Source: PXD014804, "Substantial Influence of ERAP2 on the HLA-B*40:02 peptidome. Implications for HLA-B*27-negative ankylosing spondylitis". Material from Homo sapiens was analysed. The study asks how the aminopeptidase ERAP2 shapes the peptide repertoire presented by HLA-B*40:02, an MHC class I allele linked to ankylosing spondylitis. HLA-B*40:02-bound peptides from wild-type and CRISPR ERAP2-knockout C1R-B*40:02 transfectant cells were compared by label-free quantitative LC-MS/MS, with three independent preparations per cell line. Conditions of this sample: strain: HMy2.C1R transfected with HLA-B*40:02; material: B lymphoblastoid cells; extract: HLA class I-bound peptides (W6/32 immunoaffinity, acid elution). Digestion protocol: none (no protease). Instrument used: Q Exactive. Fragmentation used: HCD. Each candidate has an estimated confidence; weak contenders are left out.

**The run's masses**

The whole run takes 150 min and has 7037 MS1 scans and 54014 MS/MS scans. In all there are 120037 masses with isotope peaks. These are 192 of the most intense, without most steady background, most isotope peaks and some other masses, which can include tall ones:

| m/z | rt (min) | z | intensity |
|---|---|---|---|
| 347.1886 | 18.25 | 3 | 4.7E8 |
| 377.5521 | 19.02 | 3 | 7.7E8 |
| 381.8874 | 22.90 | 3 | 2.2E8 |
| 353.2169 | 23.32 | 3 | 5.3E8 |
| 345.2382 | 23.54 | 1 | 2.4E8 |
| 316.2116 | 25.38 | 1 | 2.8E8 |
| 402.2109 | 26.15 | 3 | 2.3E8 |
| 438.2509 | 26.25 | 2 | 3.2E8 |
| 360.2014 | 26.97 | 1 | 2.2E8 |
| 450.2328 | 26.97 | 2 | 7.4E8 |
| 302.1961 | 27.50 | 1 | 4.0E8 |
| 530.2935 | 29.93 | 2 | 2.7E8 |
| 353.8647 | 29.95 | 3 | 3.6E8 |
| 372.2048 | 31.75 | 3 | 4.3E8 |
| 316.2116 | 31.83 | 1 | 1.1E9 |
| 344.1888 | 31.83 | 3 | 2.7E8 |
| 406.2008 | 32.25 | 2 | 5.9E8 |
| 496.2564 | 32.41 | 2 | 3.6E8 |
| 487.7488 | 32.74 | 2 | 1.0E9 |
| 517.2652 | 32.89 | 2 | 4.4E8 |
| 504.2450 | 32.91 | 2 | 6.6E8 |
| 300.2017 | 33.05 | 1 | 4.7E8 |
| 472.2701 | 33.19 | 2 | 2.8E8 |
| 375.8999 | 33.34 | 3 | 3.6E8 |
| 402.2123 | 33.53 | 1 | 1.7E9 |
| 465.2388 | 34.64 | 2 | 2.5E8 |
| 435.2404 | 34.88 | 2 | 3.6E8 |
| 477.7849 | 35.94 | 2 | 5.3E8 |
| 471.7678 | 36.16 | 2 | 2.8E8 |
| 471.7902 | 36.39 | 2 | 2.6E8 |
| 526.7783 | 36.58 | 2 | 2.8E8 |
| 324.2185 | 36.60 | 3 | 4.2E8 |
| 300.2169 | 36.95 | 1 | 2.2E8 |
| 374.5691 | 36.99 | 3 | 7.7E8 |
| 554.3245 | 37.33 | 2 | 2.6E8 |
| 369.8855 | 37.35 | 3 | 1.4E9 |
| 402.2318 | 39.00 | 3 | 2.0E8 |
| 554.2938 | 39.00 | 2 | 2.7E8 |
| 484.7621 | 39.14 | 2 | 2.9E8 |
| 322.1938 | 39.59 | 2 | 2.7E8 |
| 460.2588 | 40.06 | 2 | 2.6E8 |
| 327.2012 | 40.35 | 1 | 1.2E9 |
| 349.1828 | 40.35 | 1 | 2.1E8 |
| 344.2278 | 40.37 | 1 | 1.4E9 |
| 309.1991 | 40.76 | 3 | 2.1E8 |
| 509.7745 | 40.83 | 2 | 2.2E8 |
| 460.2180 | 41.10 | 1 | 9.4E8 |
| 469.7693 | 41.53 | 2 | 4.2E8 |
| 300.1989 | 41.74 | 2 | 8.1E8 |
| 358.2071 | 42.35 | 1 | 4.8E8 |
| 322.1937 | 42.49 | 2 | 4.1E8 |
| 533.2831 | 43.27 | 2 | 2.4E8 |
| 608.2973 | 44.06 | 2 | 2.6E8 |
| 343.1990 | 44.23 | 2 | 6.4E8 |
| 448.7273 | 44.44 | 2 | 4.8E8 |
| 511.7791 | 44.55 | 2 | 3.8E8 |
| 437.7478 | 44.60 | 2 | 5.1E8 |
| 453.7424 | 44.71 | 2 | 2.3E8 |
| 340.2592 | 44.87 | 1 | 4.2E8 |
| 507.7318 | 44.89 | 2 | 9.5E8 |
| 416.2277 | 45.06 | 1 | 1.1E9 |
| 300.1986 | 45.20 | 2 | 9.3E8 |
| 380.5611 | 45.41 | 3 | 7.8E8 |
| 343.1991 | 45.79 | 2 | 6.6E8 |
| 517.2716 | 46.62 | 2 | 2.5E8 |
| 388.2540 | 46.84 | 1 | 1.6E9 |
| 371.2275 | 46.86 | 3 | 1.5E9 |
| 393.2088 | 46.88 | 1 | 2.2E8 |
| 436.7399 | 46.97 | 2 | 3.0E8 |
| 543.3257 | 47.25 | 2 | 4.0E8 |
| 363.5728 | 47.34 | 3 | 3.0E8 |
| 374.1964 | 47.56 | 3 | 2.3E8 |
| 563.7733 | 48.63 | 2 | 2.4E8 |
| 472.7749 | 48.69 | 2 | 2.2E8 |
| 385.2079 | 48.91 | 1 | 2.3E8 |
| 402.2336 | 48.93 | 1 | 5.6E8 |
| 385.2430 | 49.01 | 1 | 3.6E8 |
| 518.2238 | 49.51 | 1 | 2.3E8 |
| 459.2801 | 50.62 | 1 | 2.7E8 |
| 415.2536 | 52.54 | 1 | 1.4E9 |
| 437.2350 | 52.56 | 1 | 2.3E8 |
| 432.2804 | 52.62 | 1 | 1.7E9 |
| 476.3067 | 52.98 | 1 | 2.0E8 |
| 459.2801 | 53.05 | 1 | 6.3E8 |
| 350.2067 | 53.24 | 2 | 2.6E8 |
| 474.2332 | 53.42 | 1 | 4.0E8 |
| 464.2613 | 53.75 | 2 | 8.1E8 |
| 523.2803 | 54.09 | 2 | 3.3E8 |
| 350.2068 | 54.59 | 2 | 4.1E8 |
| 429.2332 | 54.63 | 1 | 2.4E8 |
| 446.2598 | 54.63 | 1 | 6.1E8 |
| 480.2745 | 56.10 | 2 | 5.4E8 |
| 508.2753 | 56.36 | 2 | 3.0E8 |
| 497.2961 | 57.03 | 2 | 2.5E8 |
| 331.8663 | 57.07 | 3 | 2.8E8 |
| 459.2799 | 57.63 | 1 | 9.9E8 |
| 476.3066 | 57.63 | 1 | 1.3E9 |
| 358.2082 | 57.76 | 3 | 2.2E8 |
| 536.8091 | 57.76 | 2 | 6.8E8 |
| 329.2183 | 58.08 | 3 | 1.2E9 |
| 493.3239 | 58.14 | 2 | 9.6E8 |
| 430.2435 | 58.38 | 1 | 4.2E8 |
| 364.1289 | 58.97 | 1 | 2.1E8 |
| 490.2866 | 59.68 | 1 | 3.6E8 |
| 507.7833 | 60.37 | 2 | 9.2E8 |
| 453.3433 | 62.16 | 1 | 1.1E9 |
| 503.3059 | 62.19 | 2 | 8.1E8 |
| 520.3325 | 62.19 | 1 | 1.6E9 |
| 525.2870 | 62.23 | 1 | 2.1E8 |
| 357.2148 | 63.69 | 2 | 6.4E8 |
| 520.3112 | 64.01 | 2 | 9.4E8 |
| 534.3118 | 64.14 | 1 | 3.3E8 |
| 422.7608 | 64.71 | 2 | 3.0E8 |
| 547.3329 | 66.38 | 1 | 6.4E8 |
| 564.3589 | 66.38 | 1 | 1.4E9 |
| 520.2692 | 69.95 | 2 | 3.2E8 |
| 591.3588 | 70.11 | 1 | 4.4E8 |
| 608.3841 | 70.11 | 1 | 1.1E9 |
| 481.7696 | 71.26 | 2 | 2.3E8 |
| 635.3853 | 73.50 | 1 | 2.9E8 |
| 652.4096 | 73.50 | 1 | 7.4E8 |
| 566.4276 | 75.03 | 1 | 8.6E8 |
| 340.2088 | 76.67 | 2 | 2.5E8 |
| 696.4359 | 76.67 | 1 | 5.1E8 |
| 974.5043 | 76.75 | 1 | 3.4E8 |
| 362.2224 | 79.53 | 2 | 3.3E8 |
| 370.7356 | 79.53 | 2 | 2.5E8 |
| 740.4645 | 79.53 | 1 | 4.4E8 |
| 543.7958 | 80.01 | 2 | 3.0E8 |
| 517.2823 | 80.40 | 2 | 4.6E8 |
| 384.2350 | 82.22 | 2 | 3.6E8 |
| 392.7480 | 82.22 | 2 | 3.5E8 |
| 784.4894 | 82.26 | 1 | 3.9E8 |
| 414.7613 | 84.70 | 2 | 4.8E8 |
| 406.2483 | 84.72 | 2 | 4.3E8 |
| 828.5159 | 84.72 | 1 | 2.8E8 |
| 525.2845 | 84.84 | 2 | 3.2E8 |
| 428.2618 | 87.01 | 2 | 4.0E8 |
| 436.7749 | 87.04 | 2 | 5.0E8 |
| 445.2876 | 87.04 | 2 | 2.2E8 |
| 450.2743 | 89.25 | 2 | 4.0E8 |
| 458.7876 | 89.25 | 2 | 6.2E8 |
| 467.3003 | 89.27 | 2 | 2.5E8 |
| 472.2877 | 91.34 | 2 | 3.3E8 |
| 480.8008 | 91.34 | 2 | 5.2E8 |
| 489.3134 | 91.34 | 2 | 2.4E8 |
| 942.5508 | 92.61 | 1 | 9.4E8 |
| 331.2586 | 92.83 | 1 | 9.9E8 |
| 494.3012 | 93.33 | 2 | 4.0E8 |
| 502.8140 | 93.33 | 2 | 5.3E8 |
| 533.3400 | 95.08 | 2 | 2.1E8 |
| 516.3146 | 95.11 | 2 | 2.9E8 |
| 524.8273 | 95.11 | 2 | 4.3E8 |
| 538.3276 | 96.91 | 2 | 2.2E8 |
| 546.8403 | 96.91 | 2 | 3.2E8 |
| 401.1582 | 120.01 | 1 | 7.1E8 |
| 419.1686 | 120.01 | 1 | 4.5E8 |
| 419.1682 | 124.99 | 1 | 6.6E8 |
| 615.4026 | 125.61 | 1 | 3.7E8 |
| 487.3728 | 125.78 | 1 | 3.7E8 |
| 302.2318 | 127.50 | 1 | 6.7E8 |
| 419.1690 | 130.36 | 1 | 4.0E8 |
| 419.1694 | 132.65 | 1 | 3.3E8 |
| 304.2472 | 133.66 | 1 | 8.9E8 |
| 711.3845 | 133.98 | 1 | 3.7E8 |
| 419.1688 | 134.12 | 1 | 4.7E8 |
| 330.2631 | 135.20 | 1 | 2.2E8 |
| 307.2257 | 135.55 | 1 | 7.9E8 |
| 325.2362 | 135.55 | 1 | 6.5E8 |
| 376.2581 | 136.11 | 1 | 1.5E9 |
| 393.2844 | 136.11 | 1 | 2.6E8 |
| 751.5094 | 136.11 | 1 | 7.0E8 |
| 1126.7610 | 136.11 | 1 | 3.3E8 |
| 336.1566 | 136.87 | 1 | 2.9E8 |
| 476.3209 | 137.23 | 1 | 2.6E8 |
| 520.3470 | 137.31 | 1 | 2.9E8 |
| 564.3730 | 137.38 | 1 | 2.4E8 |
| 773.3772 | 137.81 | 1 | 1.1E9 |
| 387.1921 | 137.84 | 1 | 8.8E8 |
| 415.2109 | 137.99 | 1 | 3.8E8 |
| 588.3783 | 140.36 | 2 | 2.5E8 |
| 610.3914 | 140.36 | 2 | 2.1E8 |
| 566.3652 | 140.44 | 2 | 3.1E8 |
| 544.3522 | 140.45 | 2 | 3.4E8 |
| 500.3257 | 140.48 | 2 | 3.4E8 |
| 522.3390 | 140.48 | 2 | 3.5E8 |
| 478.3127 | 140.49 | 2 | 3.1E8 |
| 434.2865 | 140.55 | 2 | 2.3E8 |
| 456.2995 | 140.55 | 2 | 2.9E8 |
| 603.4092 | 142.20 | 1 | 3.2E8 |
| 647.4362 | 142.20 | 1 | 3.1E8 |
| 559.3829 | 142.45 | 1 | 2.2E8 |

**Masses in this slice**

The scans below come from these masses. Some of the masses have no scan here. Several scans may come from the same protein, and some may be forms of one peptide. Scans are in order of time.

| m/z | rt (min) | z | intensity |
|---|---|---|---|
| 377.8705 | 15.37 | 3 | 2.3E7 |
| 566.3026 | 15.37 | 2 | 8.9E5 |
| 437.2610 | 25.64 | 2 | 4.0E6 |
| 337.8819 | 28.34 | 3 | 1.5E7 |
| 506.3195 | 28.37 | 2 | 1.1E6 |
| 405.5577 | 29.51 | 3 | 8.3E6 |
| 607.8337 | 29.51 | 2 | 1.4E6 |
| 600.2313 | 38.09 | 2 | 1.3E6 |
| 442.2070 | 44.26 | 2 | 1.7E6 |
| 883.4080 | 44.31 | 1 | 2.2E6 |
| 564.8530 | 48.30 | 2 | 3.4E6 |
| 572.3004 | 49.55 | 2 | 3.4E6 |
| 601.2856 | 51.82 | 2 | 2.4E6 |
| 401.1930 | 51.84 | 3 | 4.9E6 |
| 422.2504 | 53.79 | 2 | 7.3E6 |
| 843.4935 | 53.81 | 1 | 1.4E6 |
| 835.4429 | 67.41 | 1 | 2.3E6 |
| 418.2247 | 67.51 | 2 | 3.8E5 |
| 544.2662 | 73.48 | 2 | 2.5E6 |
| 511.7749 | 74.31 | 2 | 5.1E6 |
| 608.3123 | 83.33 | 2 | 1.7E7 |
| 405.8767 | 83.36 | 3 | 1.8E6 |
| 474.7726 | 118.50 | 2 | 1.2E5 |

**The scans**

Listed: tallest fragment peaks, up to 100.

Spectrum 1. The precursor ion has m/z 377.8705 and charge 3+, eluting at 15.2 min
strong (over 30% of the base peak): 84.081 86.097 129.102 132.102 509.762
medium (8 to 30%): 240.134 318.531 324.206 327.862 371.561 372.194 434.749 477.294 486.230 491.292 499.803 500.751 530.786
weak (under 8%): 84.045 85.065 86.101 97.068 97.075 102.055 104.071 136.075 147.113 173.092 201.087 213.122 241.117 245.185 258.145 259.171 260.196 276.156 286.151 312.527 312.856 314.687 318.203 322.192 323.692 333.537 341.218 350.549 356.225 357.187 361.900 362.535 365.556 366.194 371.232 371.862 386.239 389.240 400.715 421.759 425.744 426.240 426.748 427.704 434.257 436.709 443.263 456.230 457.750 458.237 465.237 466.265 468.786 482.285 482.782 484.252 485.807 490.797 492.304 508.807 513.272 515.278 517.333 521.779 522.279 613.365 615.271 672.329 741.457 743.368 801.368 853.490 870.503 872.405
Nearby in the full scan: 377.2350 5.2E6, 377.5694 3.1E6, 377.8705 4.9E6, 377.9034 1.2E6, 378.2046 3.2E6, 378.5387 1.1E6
Candidates:
- AEREEKEKL - very high
Source protein: Chromatin assembly factor 1 subunit A (CHAF1A, Q13111)
Ion assignments: y1 132.10, y2 260.20, y3 389.24, y4 517.33, y4^2 259.17, y5^2 323.69, y7^2 466.27, y8^2 530.79, b2 201.09, b3 357.19, b4 486.23, b5 615.27, b6 743.37, b6^2 372.19, b7 872.41, b7^2 436.71, b8^2 500.75, y3-H2O 371.23, y5-H2O^2 314.69, y7-NH3^2 457.75, y8-H2O^2 521.78, y8-NH3^2 522.28, b7-H2O^2 427.70, a2 173.09, a4 458.24, prec-H2O^3 371.86, int EK-H2O 240.13, int EK 258.15, int ER 286.15, int KEK 386.24, int EKEK 515.28, imm(E-H2O) 84.05, imm(K-NH3) 84.08, imm(L/I) 86.10, imm(E) 102.06

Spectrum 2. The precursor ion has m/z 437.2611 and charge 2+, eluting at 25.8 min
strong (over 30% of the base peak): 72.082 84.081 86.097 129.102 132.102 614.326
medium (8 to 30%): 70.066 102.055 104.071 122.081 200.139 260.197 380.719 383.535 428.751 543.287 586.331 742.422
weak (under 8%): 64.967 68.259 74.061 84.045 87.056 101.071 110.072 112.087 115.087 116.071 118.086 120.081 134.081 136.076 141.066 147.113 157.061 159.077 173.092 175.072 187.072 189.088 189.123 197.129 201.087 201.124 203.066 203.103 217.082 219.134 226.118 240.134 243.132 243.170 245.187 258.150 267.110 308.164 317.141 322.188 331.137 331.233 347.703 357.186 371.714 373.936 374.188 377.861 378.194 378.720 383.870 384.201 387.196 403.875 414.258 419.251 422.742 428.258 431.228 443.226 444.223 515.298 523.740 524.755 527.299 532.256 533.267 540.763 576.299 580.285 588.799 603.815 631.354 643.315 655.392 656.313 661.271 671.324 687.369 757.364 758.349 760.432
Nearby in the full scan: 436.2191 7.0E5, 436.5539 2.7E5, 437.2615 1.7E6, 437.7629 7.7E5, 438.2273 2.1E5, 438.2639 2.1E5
Candidates:
- AERSVAKL - very high
Source protein: Tropomyosin beta chain (TPM2, P07951) (or a close relative)
Ion assignments: y1 132.10, y2 260.20, y3 331.23, b2 201.09, b3 357.19, b4 444.22, b5 543.29, b6 614.33, b7 742.42, b7^2 371.71, y2-NH3 243.17, a2 173.09, a6 586.33, prec-H2O^2 428.26, prec-NH3^2 428.75, imm(V) 72.08, imm(E-H2O) 84.05, imm(K-NH3) 84.08, imm(L/I) 86.10, imm(E) 102.06, imm(R-NH3) 112.09

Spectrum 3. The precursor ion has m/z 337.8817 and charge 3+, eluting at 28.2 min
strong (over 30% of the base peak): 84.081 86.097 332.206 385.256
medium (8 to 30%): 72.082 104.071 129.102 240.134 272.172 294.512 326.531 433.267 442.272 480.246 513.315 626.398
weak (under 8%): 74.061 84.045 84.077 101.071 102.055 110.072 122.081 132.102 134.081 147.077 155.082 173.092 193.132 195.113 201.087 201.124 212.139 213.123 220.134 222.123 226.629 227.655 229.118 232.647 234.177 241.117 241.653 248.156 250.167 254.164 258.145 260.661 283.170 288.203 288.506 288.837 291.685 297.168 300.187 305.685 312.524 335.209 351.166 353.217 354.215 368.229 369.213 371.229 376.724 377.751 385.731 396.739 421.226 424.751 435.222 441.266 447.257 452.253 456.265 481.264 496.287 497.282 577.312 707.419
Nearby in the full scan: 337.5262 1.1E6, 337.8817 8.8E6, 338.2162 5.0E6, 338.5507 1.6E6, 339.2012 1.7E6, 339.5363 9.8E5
Candidates:
- KEKLQPRL - very high
Source protein: Uncharacterized protein C15orf39 (C15orf39, Q6ZRI6)
Ion assignments: y1 132.10, y2 288.20, y3 385.26, y3^2 193.13, y4 513.32, y5 626.40, y6^2 377.75, y7^2 442.27, b2 258.15, b4^2 250.17, y4-NH3 496.29, y7-H2O^2 433.27, b2-H2O 240.13, b2-NH3 241.12, b3-H2O 368.23, b3-NH3 369.21, b4-NH3^2 241.65, b5-NH3^2 305.69, prec-NH3^3 332.21, int EKL-H2O 353.22, int EKL 371.23, imm(E-H2O) 84.05, imm(K-NH3) 84.08, imm(L/I) 86.10, imm(Q) 101.07, imm(E) 102.06

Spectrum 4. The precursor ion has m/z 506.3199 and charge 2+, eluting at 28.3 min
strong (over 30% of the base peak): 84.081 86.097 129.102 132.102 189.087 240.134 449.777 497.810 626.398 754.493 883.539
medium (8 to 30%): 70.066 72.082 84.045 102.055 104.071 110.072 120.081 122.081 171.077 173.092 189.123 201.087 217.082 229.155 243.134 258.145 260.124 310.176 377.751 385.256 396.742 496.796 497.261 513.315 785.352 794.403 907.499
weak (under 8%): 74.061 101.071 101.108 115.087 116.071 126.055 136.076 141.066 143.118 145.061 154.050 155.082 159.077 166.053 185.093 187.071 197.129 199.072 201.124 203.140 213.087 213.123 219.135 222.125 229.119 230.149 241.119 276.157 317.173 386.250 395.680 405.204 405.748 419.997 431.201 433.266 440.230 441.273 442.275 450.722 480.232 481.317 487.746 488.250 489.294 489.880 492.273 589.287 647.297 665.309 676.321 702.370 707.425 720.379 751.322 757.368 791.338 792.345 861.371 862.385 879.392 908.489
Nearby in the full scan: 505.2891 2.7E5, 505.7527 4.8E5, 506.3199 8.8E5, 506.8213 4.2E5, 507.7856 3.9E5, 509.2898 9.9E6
The same neutral mass as scan 3, in a different charge state and at about the same time. Recurring here: scan 3's b2, y1, y3, y4, y5, y6^2 and y7^2.
Candidates:
- KEKLQPRL - very high
Source protein: Uncharacterized protein C15orf39 (C15orf39, Q6ZRI6)
Ion assignments: y1 132.10, y3 385.26, y4 513.32, y5 626.40, y6 754.49, y6^2 377.75, y7 883.54, y7^2 442.28, b2 258.15, y7-H2O^2 433.27, b2-H2O 240.13, b2-NH3 241.12, b4-H2O 481.32, a1 101.11, a2 230.15, prec-NH3^2 497.81, imm(P) 70.07, imm(E-H2O) 84.05, imm(K-NH3) 84.08, imm(L/I) 86.10, imm(Q) 101.07, imm(E) 102.06

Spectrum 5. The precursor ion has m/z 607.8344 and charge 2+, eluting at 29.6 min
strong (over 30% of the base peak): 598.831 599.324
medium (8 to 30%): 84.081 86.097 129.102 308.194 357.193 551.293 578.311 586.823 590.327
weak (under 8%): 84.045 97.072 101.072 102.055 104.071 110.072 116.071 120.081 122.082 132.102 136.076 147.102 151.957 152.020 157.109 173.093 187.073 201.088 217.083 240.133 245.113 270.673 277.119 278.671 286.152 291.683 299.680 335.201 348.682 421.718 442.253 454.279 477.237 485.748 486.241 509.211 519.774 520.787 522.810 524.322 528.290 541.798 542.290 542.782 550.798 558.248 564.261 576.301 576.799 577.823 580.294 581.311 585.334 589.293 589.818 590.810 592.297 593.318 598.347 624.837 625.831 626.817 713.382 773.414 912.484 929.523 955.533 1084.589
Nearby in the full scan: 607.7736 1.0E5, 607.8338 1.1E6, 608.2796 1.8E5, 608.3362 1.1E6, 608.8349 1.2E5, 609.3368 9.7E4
Candidates:
- RERRDEQIL - very high
Source protein: Chromatin assembly factor 1 subunit A (CHAF1A, Q13111)
Ion assignments: y1 132.10, y6 773.41, y7 929.52, b2 286.15, b3 442.25, b4 598.35, b4^2 299.68, b5 713.38, b5^2 357.19, b6^2 421.72, b7^2 485.75, b8^2 542.29, y7-NH3 912.48, y8-H2O^2 520.79, b5-NH3^2 348.68, b7-NH3^2 477.24, prec-H2O^2 598.83, prec-NH3^2 599.32, imm(E-H2O) 84.05, imm(L/I) 86.10, imm(Q) 101.07, imm(E) 102.06

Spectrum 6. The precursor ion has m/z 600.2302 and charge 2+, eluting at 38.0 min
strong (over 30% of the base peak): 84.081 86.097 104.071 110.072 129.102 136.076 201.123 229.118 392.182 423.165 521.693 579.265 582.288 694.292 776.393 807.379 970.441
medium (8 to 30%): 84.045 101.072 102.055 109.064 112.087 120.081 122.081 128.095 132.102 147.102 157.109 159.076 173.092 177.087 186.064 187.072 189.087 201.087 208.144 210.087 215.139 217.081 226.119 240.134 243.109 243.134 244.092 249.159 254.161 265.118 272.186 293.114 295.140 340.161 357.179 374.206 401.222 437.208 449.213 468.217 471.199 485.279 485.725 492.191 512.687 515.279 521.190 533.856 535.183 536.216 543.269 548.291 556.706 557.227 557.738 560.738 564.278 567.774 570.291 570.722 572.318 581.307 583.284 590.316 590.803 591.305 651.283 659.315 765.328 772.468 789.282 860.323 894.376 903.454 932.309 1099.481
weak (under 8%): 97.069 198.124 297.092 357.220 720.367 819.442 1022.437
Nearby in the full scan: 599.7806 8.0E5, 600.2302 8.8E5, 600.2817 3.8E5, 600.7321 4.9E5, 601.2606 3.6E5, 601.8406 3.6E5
Candidates: not identified

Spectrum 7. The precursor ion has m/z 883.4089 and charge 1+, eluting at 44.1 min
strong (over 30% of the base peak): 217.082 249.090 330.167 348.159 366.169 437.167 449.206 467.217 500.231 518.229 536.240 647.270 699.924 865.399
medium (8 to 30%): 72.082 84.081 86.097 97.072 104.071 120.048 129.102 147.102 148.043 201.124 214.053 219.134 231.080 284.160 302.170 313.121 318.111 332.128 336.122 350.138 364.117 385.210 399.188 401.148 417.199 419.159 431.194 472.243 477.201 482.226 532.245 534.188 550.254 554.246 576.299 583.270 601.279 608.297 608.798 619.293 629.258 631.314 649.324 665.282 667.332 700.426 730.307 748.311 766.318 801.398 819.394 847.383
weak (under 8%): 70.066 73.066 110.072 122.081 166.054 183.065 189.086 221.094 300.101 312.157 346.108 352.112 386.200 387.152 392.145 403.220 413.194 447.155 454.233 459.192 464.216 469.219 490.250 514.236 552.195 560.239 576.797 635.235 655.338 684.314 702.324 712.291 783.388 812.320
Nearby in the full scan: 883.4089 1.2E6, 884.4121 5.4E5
Candidates:
- SELSTM(ox)TV - very high
Source protein: Protein SON (SON, P18583)
Ion assignments: y2 219.13, y3 366.17, y4 467.22, y5 554.25, y6 667.33, b2 217.08, b3 330.17, b4 417.20, b6 665.28, y2-H2O 201.12, y3-H2O 348.16, y4-CH4SO 403.22, y4-H2O 449.21, y5-CH4SO 490.25, y5-H2O 536.24, y6-H2O 649.32, b4-H2O 399.19, b5-H2O 500.23, b6-CH4SO 601.28, b6-H2O 647.27, b7-H2O 748.31, a2 189.09, a3 302.17, prec-H2O 865.40, int STM(ox)-H2O 318.11, int TM(ox)T-H2O 332.13, int STM(ox) 336.12, int TM(ox)T 350.14, int STM(ox)T 437.17, imm(V) 72.08, imm(L/I) 86.10

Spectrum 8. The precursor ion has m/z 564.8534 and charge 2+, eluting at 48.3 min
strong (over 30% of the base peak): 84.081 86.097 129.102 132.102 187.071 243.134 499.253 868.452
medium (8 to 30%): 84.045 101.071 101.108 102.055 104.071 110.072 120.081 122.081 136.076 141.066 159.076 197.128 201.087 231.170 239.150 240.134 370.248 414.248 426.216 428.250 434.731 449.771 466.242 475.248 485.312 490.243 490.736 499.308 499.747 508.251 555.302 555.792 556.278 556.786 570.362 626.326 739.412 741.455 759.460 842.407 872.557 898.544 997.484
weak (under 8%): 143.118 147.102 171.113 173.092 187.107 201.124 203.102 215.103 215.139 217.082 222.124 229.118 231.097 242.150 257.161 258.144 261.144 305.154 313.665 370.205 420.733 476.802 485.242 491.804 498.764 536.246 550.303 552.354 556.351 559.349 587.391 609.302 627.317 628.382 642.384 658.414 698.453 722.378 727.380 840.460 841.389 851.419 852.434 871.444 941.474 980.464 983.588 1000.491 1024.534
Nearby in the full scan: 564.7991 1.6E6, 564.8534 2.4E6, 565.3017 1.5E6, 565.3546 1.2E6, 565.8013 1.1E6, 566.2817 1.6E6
Candidates:
- KQLTVKEAVL - very high
Source protein: ATP synthase F(0) complex subunit g, mitochondrial (ATP5MG, O75964)
Ion assignments: y1 132.10, y2 231.17, y5 559.35, y6 658.41, y7 759.46, y8 872.56, b2 257.16, b3 370.25, b5 570.36, b6 698.45, b7^2 414.25, b8 898.54, b8^2 449.77, b9^2 499.31, y7-H2O 741.46, y9-NH3 983.59, y9-H2O^2 491.80, b2-H2O 239.15, b2-NH3 240.13, b5-H2O 552.35, a1 101.11, int VKEA 428.25, imm(E-H2O) 84.05, imm(K-NH3) 84.08, imm(L/I) 86.10, imm(Q) 101.07, imm(E) 102.06

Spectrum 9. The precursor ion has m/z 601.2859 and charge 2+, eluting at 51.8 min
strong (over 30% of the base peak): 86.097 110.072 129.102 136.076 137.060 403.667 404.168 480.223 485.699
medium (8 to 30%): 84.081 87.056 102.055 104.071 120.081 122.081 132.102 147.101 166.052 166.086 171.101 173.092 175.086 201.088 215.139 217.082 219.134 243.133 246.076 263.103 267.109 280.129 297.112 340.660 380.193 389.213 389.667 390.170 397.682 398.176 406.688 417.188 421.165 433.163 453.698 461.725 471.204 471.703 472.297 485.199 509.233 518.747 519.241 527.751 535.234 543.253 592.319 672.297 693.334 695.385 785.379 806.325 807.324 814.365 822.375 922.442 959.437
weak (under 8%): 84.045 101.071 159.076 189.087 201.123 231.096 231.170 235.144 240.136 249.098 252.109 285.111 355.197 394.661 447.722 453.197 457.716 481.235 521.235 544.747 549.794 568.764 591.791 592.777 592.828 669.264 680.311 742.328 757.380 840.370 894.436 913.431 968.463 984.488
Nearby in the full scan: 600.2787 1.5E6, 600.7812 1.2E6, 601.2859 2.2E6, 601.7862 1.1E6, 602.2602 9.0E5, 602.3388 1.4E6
Candidates:
- LEHEYIHNF - very high
Source protein: Microtubule-associated protein RP/EB family member 2 (MAPRE2, Q15555) (or a close relative)
Ion assignments: y1 166.09, y2 280.13, y3 417.19, y5 693.33, y6 822.38, y7 959.44, y7^2 480.22, y8^2 544.75, b2 243.13, b3 380.19, b4 509.23, b5 672.30, b6 785.38, b7 922.44, b7^2 461.73, b8^2 518.75, y2-NH3 263.10, y7-NH3^2 471.70, a2 215.14, prec-NH3^2 592.78, int EH-H2O 249.10, int HN 252.11, int EH 267.11, int HEYI 543.25, imm(E-H2O) 84.05, imm(L/I) 86.10, imm(N) 87.06, imm(E) 102.06, imm(H) 110.07, imm(F) 120.08, imm(Y) 136.08

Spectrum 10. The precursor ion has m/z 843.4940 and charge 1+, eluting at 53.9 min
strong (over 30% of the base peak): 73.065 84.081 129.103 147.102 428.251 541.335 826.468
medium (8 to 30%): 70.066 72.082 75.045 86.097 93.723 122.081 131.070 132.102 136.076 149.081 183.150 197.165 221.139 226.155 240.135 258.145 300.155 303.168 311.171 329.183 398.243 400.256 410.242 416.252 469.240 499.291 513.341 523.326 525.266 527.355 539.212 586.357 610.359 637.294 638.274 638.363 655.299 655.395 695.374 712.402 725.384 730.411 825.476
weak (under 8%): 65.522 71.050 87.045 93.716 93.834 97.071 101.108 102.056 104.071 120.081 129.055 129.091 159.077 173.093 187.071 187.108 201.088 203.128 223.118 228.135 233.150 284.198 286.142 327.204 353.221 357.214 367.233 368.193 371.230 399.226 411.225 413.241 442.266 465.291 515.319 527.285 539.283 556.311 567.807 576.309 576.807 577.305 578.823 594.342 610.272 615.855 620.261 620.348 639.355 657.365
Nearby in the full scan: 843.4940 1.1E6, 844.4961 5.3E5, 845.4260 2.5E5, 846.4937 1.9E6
Candidates:
- KEAVLNGL - very high
Source protein: ATP synthase F(0) complex subunit g, mitochondrial (ATP5MG, O75964)
Ion assignments: y1 132.10, y3 303.17, y4 416.25, y5 515.32, y6 586.36, b2 258.15, b3 329.18, b4 428.25, b5 541.34, b7 712.40, y4-H2O 398.24, y4-NH3 399.23, b4-H2O 410.24, b4-NH3 411.23, b5-H2O 523.33, b7-NH3 695.37, a1 101.11, a4 400.26, a5 513.34, prec-H2O 825.48, prec-NH3 826.47, int AVL 284.20, int EAV 300.16, int VLN 327.20, int EAVL 413.24, imm(V) 72.08, imm(K-NH3) 84.08, imm(L/I) 86.10, imm(E) 102.06

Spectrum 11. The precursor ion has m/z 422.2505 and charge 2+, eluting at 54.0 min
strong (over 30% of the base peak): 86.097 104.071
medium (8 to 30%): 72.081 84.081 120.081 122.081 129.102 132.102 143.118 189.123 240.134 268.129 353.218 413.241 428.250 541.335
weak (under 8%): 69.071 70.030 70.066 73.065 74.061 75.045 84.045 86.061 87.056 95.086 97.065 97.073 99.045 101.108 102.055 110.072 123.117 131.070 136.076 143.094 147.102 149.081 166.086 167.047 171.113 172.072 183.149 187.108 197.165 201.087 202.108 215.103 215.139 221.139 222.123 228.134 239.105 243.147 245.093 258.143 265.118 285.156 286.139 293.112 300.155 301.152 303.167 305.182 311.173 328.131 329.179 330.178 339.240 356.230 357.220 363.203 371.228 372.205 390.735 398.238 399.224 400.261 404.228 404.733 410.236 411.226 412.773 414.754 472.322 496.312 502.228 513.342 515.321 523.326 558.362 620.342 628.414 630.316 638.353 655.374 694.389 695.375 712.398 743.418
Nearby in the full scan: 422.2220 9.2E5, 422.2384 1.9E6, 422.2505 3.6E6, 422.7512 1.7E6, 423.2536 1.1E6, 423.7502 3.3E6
Same neutral mass as scan 10, at another charge and at about the same time. Shared peaks include that scan's b2, b3, b4, b5, b7, y1, y3 and y5.
Candidates:
- KEAVLNGL - very high
Source protein: ATP synthase F(0) complex subunit g, mitochondrial (ATP5MG, O75964)
Ion assignments: y1 132.10, y2 189.12, y3 303.17, y5 515.32, b2 258.14, b3 329.18, b4 428.25, b5 541.34, b6 655.37, b7 712.40, y2-H2O 171.11, y3-H2O 285.16, y3-NH3 286.14, y4-H2O 398.24, y4-NH3 399.22, b2-H2O 240.13, b3-H2O 311.17, b4-H2O 410.24, b4-NH3 411.23, b5-H2O 523.33, b6-NH3 638.35, b7-H2O 694.39, b7-NH3 695.38, a1 101.11, a5 513.34, prec-H2O^2 413.24, int NG 172.07, int EA 201.09, int LN 228.13, int EAV 300.16, imm(V) 72.08, imm(E-H2O) 84.05, imm(K-NH3) 84.08, imm(L/I) 86.10, imm(N) 87.06, imm(E) 102.06

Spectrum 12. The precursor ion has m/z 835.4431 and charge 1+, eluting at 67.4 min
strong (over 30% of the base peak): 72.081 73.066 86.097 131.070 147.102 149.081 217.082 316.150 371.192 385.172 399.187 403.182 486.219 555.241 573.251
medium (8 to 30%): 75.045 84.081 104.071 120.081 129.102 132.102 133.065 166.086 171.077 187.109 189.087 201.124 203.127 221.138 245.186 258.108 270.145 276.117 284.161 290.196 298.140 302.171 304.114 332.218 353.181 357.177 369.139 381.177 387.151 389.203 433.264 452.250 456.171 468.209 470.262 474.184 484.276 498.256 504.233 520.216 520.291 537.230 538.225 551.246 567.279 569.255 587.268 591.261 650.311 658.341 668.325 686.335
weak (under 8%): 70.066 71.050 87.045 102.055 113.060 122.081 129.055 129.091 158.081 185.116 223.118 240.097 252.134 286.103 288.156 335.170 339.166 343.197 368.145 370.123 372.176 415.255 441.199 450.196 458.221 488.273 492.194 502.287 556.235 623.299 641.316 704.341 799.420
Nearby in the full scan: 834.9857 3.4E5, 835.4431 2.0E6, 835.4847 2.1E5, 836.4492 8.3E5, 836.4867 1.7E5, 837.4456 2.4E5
Candidates:
- SEVSTSLL - very high
Source protein: Protein SON (SON, P18583)
Ion assignments: y1 132.10, y2 245.19, y3 332.22, y4 433.26, b2 217.08, b3 316.15, b4 403.18, b5 504.23, b6 591.26, b7 704.34, y4-H2O 415.26, y5-H2O 502.29, b4-H2O 385.17, b5-H2O 486.22, b6-H2O 573.25, b7-H2O 686.34, a2 189.09, a3 288.16, int STS-H2O 258.11, int STS 276.12, int TSL-H2O 284.16, int TSL 302.17, int STSL 389.20, imm(V) 72.08, imm(L/I) 86.10, imm(E) 102.06

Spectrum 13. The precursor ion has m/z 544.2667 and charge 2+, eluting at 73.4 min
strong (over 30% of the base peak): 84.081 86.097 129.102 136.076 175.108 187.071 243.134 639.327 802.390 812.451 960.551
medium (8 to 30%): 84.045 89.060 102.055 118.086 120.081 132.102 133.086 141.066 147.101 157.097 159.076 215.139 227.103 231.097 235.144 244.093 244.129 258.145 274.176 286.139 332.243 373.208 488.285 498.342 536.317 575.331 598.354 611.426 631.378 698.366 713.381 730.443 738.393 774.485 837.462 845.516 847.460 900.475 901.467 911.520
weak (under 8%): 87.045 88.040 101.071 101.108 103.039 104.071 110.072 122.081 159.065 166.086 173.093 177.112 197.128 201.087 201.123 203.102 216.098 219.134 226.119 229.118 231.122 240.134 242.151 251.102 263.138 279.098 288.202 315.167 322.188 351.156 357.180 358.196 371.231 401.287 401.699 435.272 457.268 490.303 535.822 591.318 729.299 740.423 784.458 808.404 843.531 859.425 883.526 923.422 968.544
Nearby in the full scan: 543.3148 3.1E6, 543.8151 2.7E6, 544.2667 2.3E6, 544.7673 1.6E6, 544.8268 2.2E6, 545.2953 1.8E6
Candidates:
- GEVYGM(ox)IRF - very high
Source protein: Phosphatidylinositol 4-kinase alpha (PI4KA, P42356)
Ion assignments: y1 166.09, y2 322.19, y3 435.27, y5 639.33, y6 802.39, y6^2 401.70, y7 901.47, b2 187.07, b3 286.14, y5-CH4SO 575.33, y6-CH4SO 738.39, y7-CH4SO 837.46, a2 159.08, a3 258.15, imm(E-H2O) 84.05, imm(L/I) 86.10, imm(E) 102.06, imm(F) 120.08, imm(Y) 136.08
Another precursor seems to contribute: KELNIDVVGV, charge 2, m/z 543.31; its peaks: y1 118.09, y2 175.11, y3 274.18, b3 371.23, b5 598.35, b6 713.38, b7 812.45, b8 911.52, b9 968.54

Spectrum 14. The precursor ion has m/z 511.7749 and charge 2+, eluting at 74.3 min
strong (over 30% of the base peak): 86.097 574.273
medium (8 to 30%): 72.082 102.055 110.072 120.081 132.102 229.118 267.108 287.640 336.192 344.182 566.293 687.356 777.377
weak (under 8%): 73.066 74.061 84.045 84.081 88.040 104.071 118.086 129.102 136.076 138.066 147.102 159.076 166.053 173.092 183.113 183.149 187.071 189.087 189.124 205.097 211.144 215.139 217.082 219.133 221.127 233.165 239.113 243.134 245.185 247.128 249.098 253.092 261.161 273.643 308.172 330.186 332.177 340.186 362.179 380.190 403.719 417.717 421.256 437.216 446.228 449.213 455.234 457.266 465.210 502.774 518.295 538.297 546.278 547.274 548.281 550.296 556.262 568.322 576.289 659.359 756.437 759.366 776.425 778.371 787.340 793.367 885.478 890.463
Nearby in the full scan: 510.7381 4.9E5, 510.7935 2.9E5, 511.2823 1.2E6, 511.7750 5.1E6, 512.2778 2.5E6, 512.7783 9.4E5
Candidates:
- HEIGHIFGL - very high
Source protein: Archaemetzincin-2 (AMZ2, Q86W34)
Ion assignments: y1 132.10, y2 189.12, y3 336.19, y7 756.44, y8 885.48, b2 267.11, b3 380.19, b4 437.22, b5 574.27, b5^2 287.64, b6 687.36, b6^2 344.18, b7^2 417.72, b8^2 446.23, b2-H2O 249.10, b3-H2O 362.18, b5-H2O 556.26, a2 239.11, a5 546.28, a6 659.36, prec-H2O^2 502.77, int FG 205.10, int EI-CO 215.14, int IF-CO 233.17, int EI 243.13, int IF 261.16, int IGH 308.17, int IGHI 421.26, imm(E-H2O) 84.05, imm(L/I) 86.10, imm(E) 102.06, imm(H) 110.07, imm(F) 120.08

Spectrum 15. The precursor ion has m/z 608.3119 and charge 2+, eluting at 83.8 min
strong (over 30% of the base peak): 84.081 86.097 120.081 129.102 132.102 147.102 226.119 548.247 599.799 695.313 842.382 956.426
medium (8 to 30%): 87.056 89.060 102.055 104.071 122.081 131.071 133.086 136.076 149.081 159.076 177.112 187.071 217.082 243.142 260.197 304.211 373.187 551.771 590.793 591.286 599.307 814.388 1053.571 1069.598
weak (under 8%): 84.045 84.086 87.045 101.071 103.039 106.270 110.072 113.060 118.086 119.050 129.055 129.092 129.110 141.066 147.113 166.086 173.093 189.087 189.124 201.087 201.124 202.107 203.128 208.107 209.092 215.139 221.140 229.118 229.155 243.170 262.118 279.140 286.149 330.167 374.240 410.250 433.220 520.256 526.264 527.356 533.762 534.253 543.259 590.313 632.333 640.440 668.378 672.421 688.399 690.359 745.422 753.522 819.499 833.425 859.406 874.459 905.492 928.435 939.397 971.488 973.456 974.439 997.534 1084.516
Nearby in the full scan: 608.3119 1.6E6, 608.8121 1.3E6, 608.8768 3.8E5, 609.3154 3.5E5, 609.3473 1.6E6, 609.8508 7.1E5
Candidates:
- REFDFFNKI - very high
Source protein: Phosphatidylinositol 4-kinase alpha (PI4KA, P42356) (or a close relative)
Ion assignments: y1 132.10, y2 260.20, y3 374.24, y5 668.38, b2 286.15, b3 433.22, b4 548.25, b5 695.31, b6 842.38, b7 956.43, b8 1084.52, y2-NH3 243.17, b7-NH3 939.40, b8-H2O^2 533.76, b8-NH3^2 534.25, a6 814.39, a7 928.44, prec-H2O^2 599.31, prec-NH3^2 599.80, int FN 262.12, imm(E-H2O) 84.05, imm(K-NH3) 84.08, imm(L/I) 86.10, imm(N) 87.06, imm(E) 102.06, imm(F) 120.08

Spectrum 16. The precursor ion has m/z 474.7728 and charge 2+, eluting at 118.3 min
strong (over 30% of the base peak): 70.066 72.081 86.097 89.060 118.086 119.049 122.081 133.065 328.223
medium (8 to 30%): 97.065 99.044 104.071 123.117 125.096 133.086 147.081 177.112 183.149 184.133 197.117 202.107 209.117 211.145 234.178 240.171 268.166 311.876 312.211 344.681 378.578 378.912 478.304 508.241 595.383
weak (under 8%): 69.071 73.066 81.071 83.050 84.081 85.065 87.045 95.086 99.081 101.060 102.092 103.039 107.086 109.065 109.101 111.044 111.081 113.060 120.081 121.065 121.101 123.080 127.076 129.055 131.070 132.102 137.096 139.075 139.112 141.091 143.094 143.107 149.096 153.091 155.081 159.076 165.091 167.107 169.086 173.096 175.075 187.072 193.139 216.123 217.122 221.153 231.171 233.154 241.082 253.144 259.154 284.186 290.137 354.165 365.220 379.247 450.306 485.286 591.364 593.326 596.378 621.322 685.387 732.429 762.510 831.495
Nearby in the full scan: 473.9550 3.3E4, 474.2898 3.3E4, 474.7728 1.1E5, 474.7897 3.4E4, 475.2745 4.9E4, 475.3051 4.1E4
Candidates:
- (pyro)-QELPGLPLV - very high
Source protein: Protein SON (SON, P18583)
Ion assignments: y1 118.09, y2 231.17, y3 328.22, y6 595.38, b2 241.08, b3 354.17, b5 508.24, b6 621.32, a6 593.33, int LPG 268.17, int PGLP 365.22, int PGLPL 478.30, imm(P) 70.07, imm(V) 72.08, imm(L/I) 86.10

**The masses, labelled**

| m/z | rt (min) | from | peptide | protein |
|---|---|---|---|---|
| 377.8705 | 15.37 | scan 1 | AEREEKEKL | CHAF1A |
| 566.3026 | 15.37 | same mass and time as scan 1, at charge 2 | AEREEKEKL | CHAF1A |
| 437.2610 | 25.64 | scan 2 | AERSVAKL | TPM2 (or a close relative) |
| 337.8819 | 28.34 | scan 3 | KEKLQPRL | C15orf39 |
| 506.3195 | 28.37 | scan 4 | KEKLQPRL | C15orf39 |
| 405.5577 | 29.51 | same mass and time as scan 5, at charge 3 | RERRDEQIL | CHAF1A |
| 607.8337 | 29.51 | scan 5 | RERRDEQIL | CHAF1A |
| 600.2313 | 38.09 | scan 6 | no label | - |
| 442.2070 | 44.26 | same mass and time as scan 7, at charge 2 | SELSTM(ox)TV | SON |
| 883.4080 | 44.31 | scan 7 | SELSTM(ox)TV | SON |
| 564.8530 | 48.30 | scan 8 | KQLTVKEAVL | ATP5MG |
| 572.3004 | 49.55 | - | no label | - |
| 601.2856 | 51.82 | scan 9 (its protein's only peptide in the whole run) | LEHEYIHNF | MAPRE2 (or a close relative) (rests on one peptide) |
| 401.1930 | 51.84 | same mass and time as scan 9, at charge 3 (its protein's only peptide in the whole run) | LEHEYIHNF | MAPRE2 (or a close relative) (rests on one peptide) |
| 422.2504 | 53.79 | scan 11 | KEAVLNGL | ATP5MG |
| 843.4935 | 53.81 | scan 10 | KEAVLNGL | ATP5MG |
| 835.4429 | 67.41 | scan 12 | SEVSTSLL | SON |
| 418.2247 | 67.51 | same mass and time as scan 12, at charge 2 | SEVSTSLL | SON |
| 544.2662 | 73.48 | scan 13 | GEVYGM(ox)IRF | PI4KA |
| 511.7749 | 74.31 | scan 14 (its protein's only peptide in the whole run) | HEIGHIFGL | AMZ2 (rests on one peptide) |
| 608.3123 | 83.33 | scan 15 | REFDFFNKI | PI4KA (or a close relative) |
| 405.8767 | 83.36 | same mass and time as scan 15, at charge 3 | REFDFFNKI | PI4KA (or a close relative) |
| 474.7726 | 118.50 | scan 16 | (pyro)-QELPGLPLV | SON |

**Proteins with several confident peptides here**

- Scans 1 and 5: 2 peptides of Chromatin assembly factor 1 subunit A (CHAF1A, Q13111). These scans cover residues 352-360 and 728-736 of its 956 residues.
- Scans 7, 12 and 16: 3 peptides of Protein SON (SON, P18583). These scans cover residues 477-485, 662-669 and 1323-1330 of its 2426 residues.
- Scans 8, 10 and 11: 2 peptides of ATP synthase F(0) complex subunit g, mitochondrial (ATP5MG, O75964). These scans cover residues 66-78 of its 103 residues.
- Scans 13 and 15: 2 peptides of Phosphatidylinositol 4-kinase alpha (PI4KA, P42356). These scans cover residues 1151-1159 and 1733-1741 of its 2102 residues. 1 of the peptides could also come from a close relative.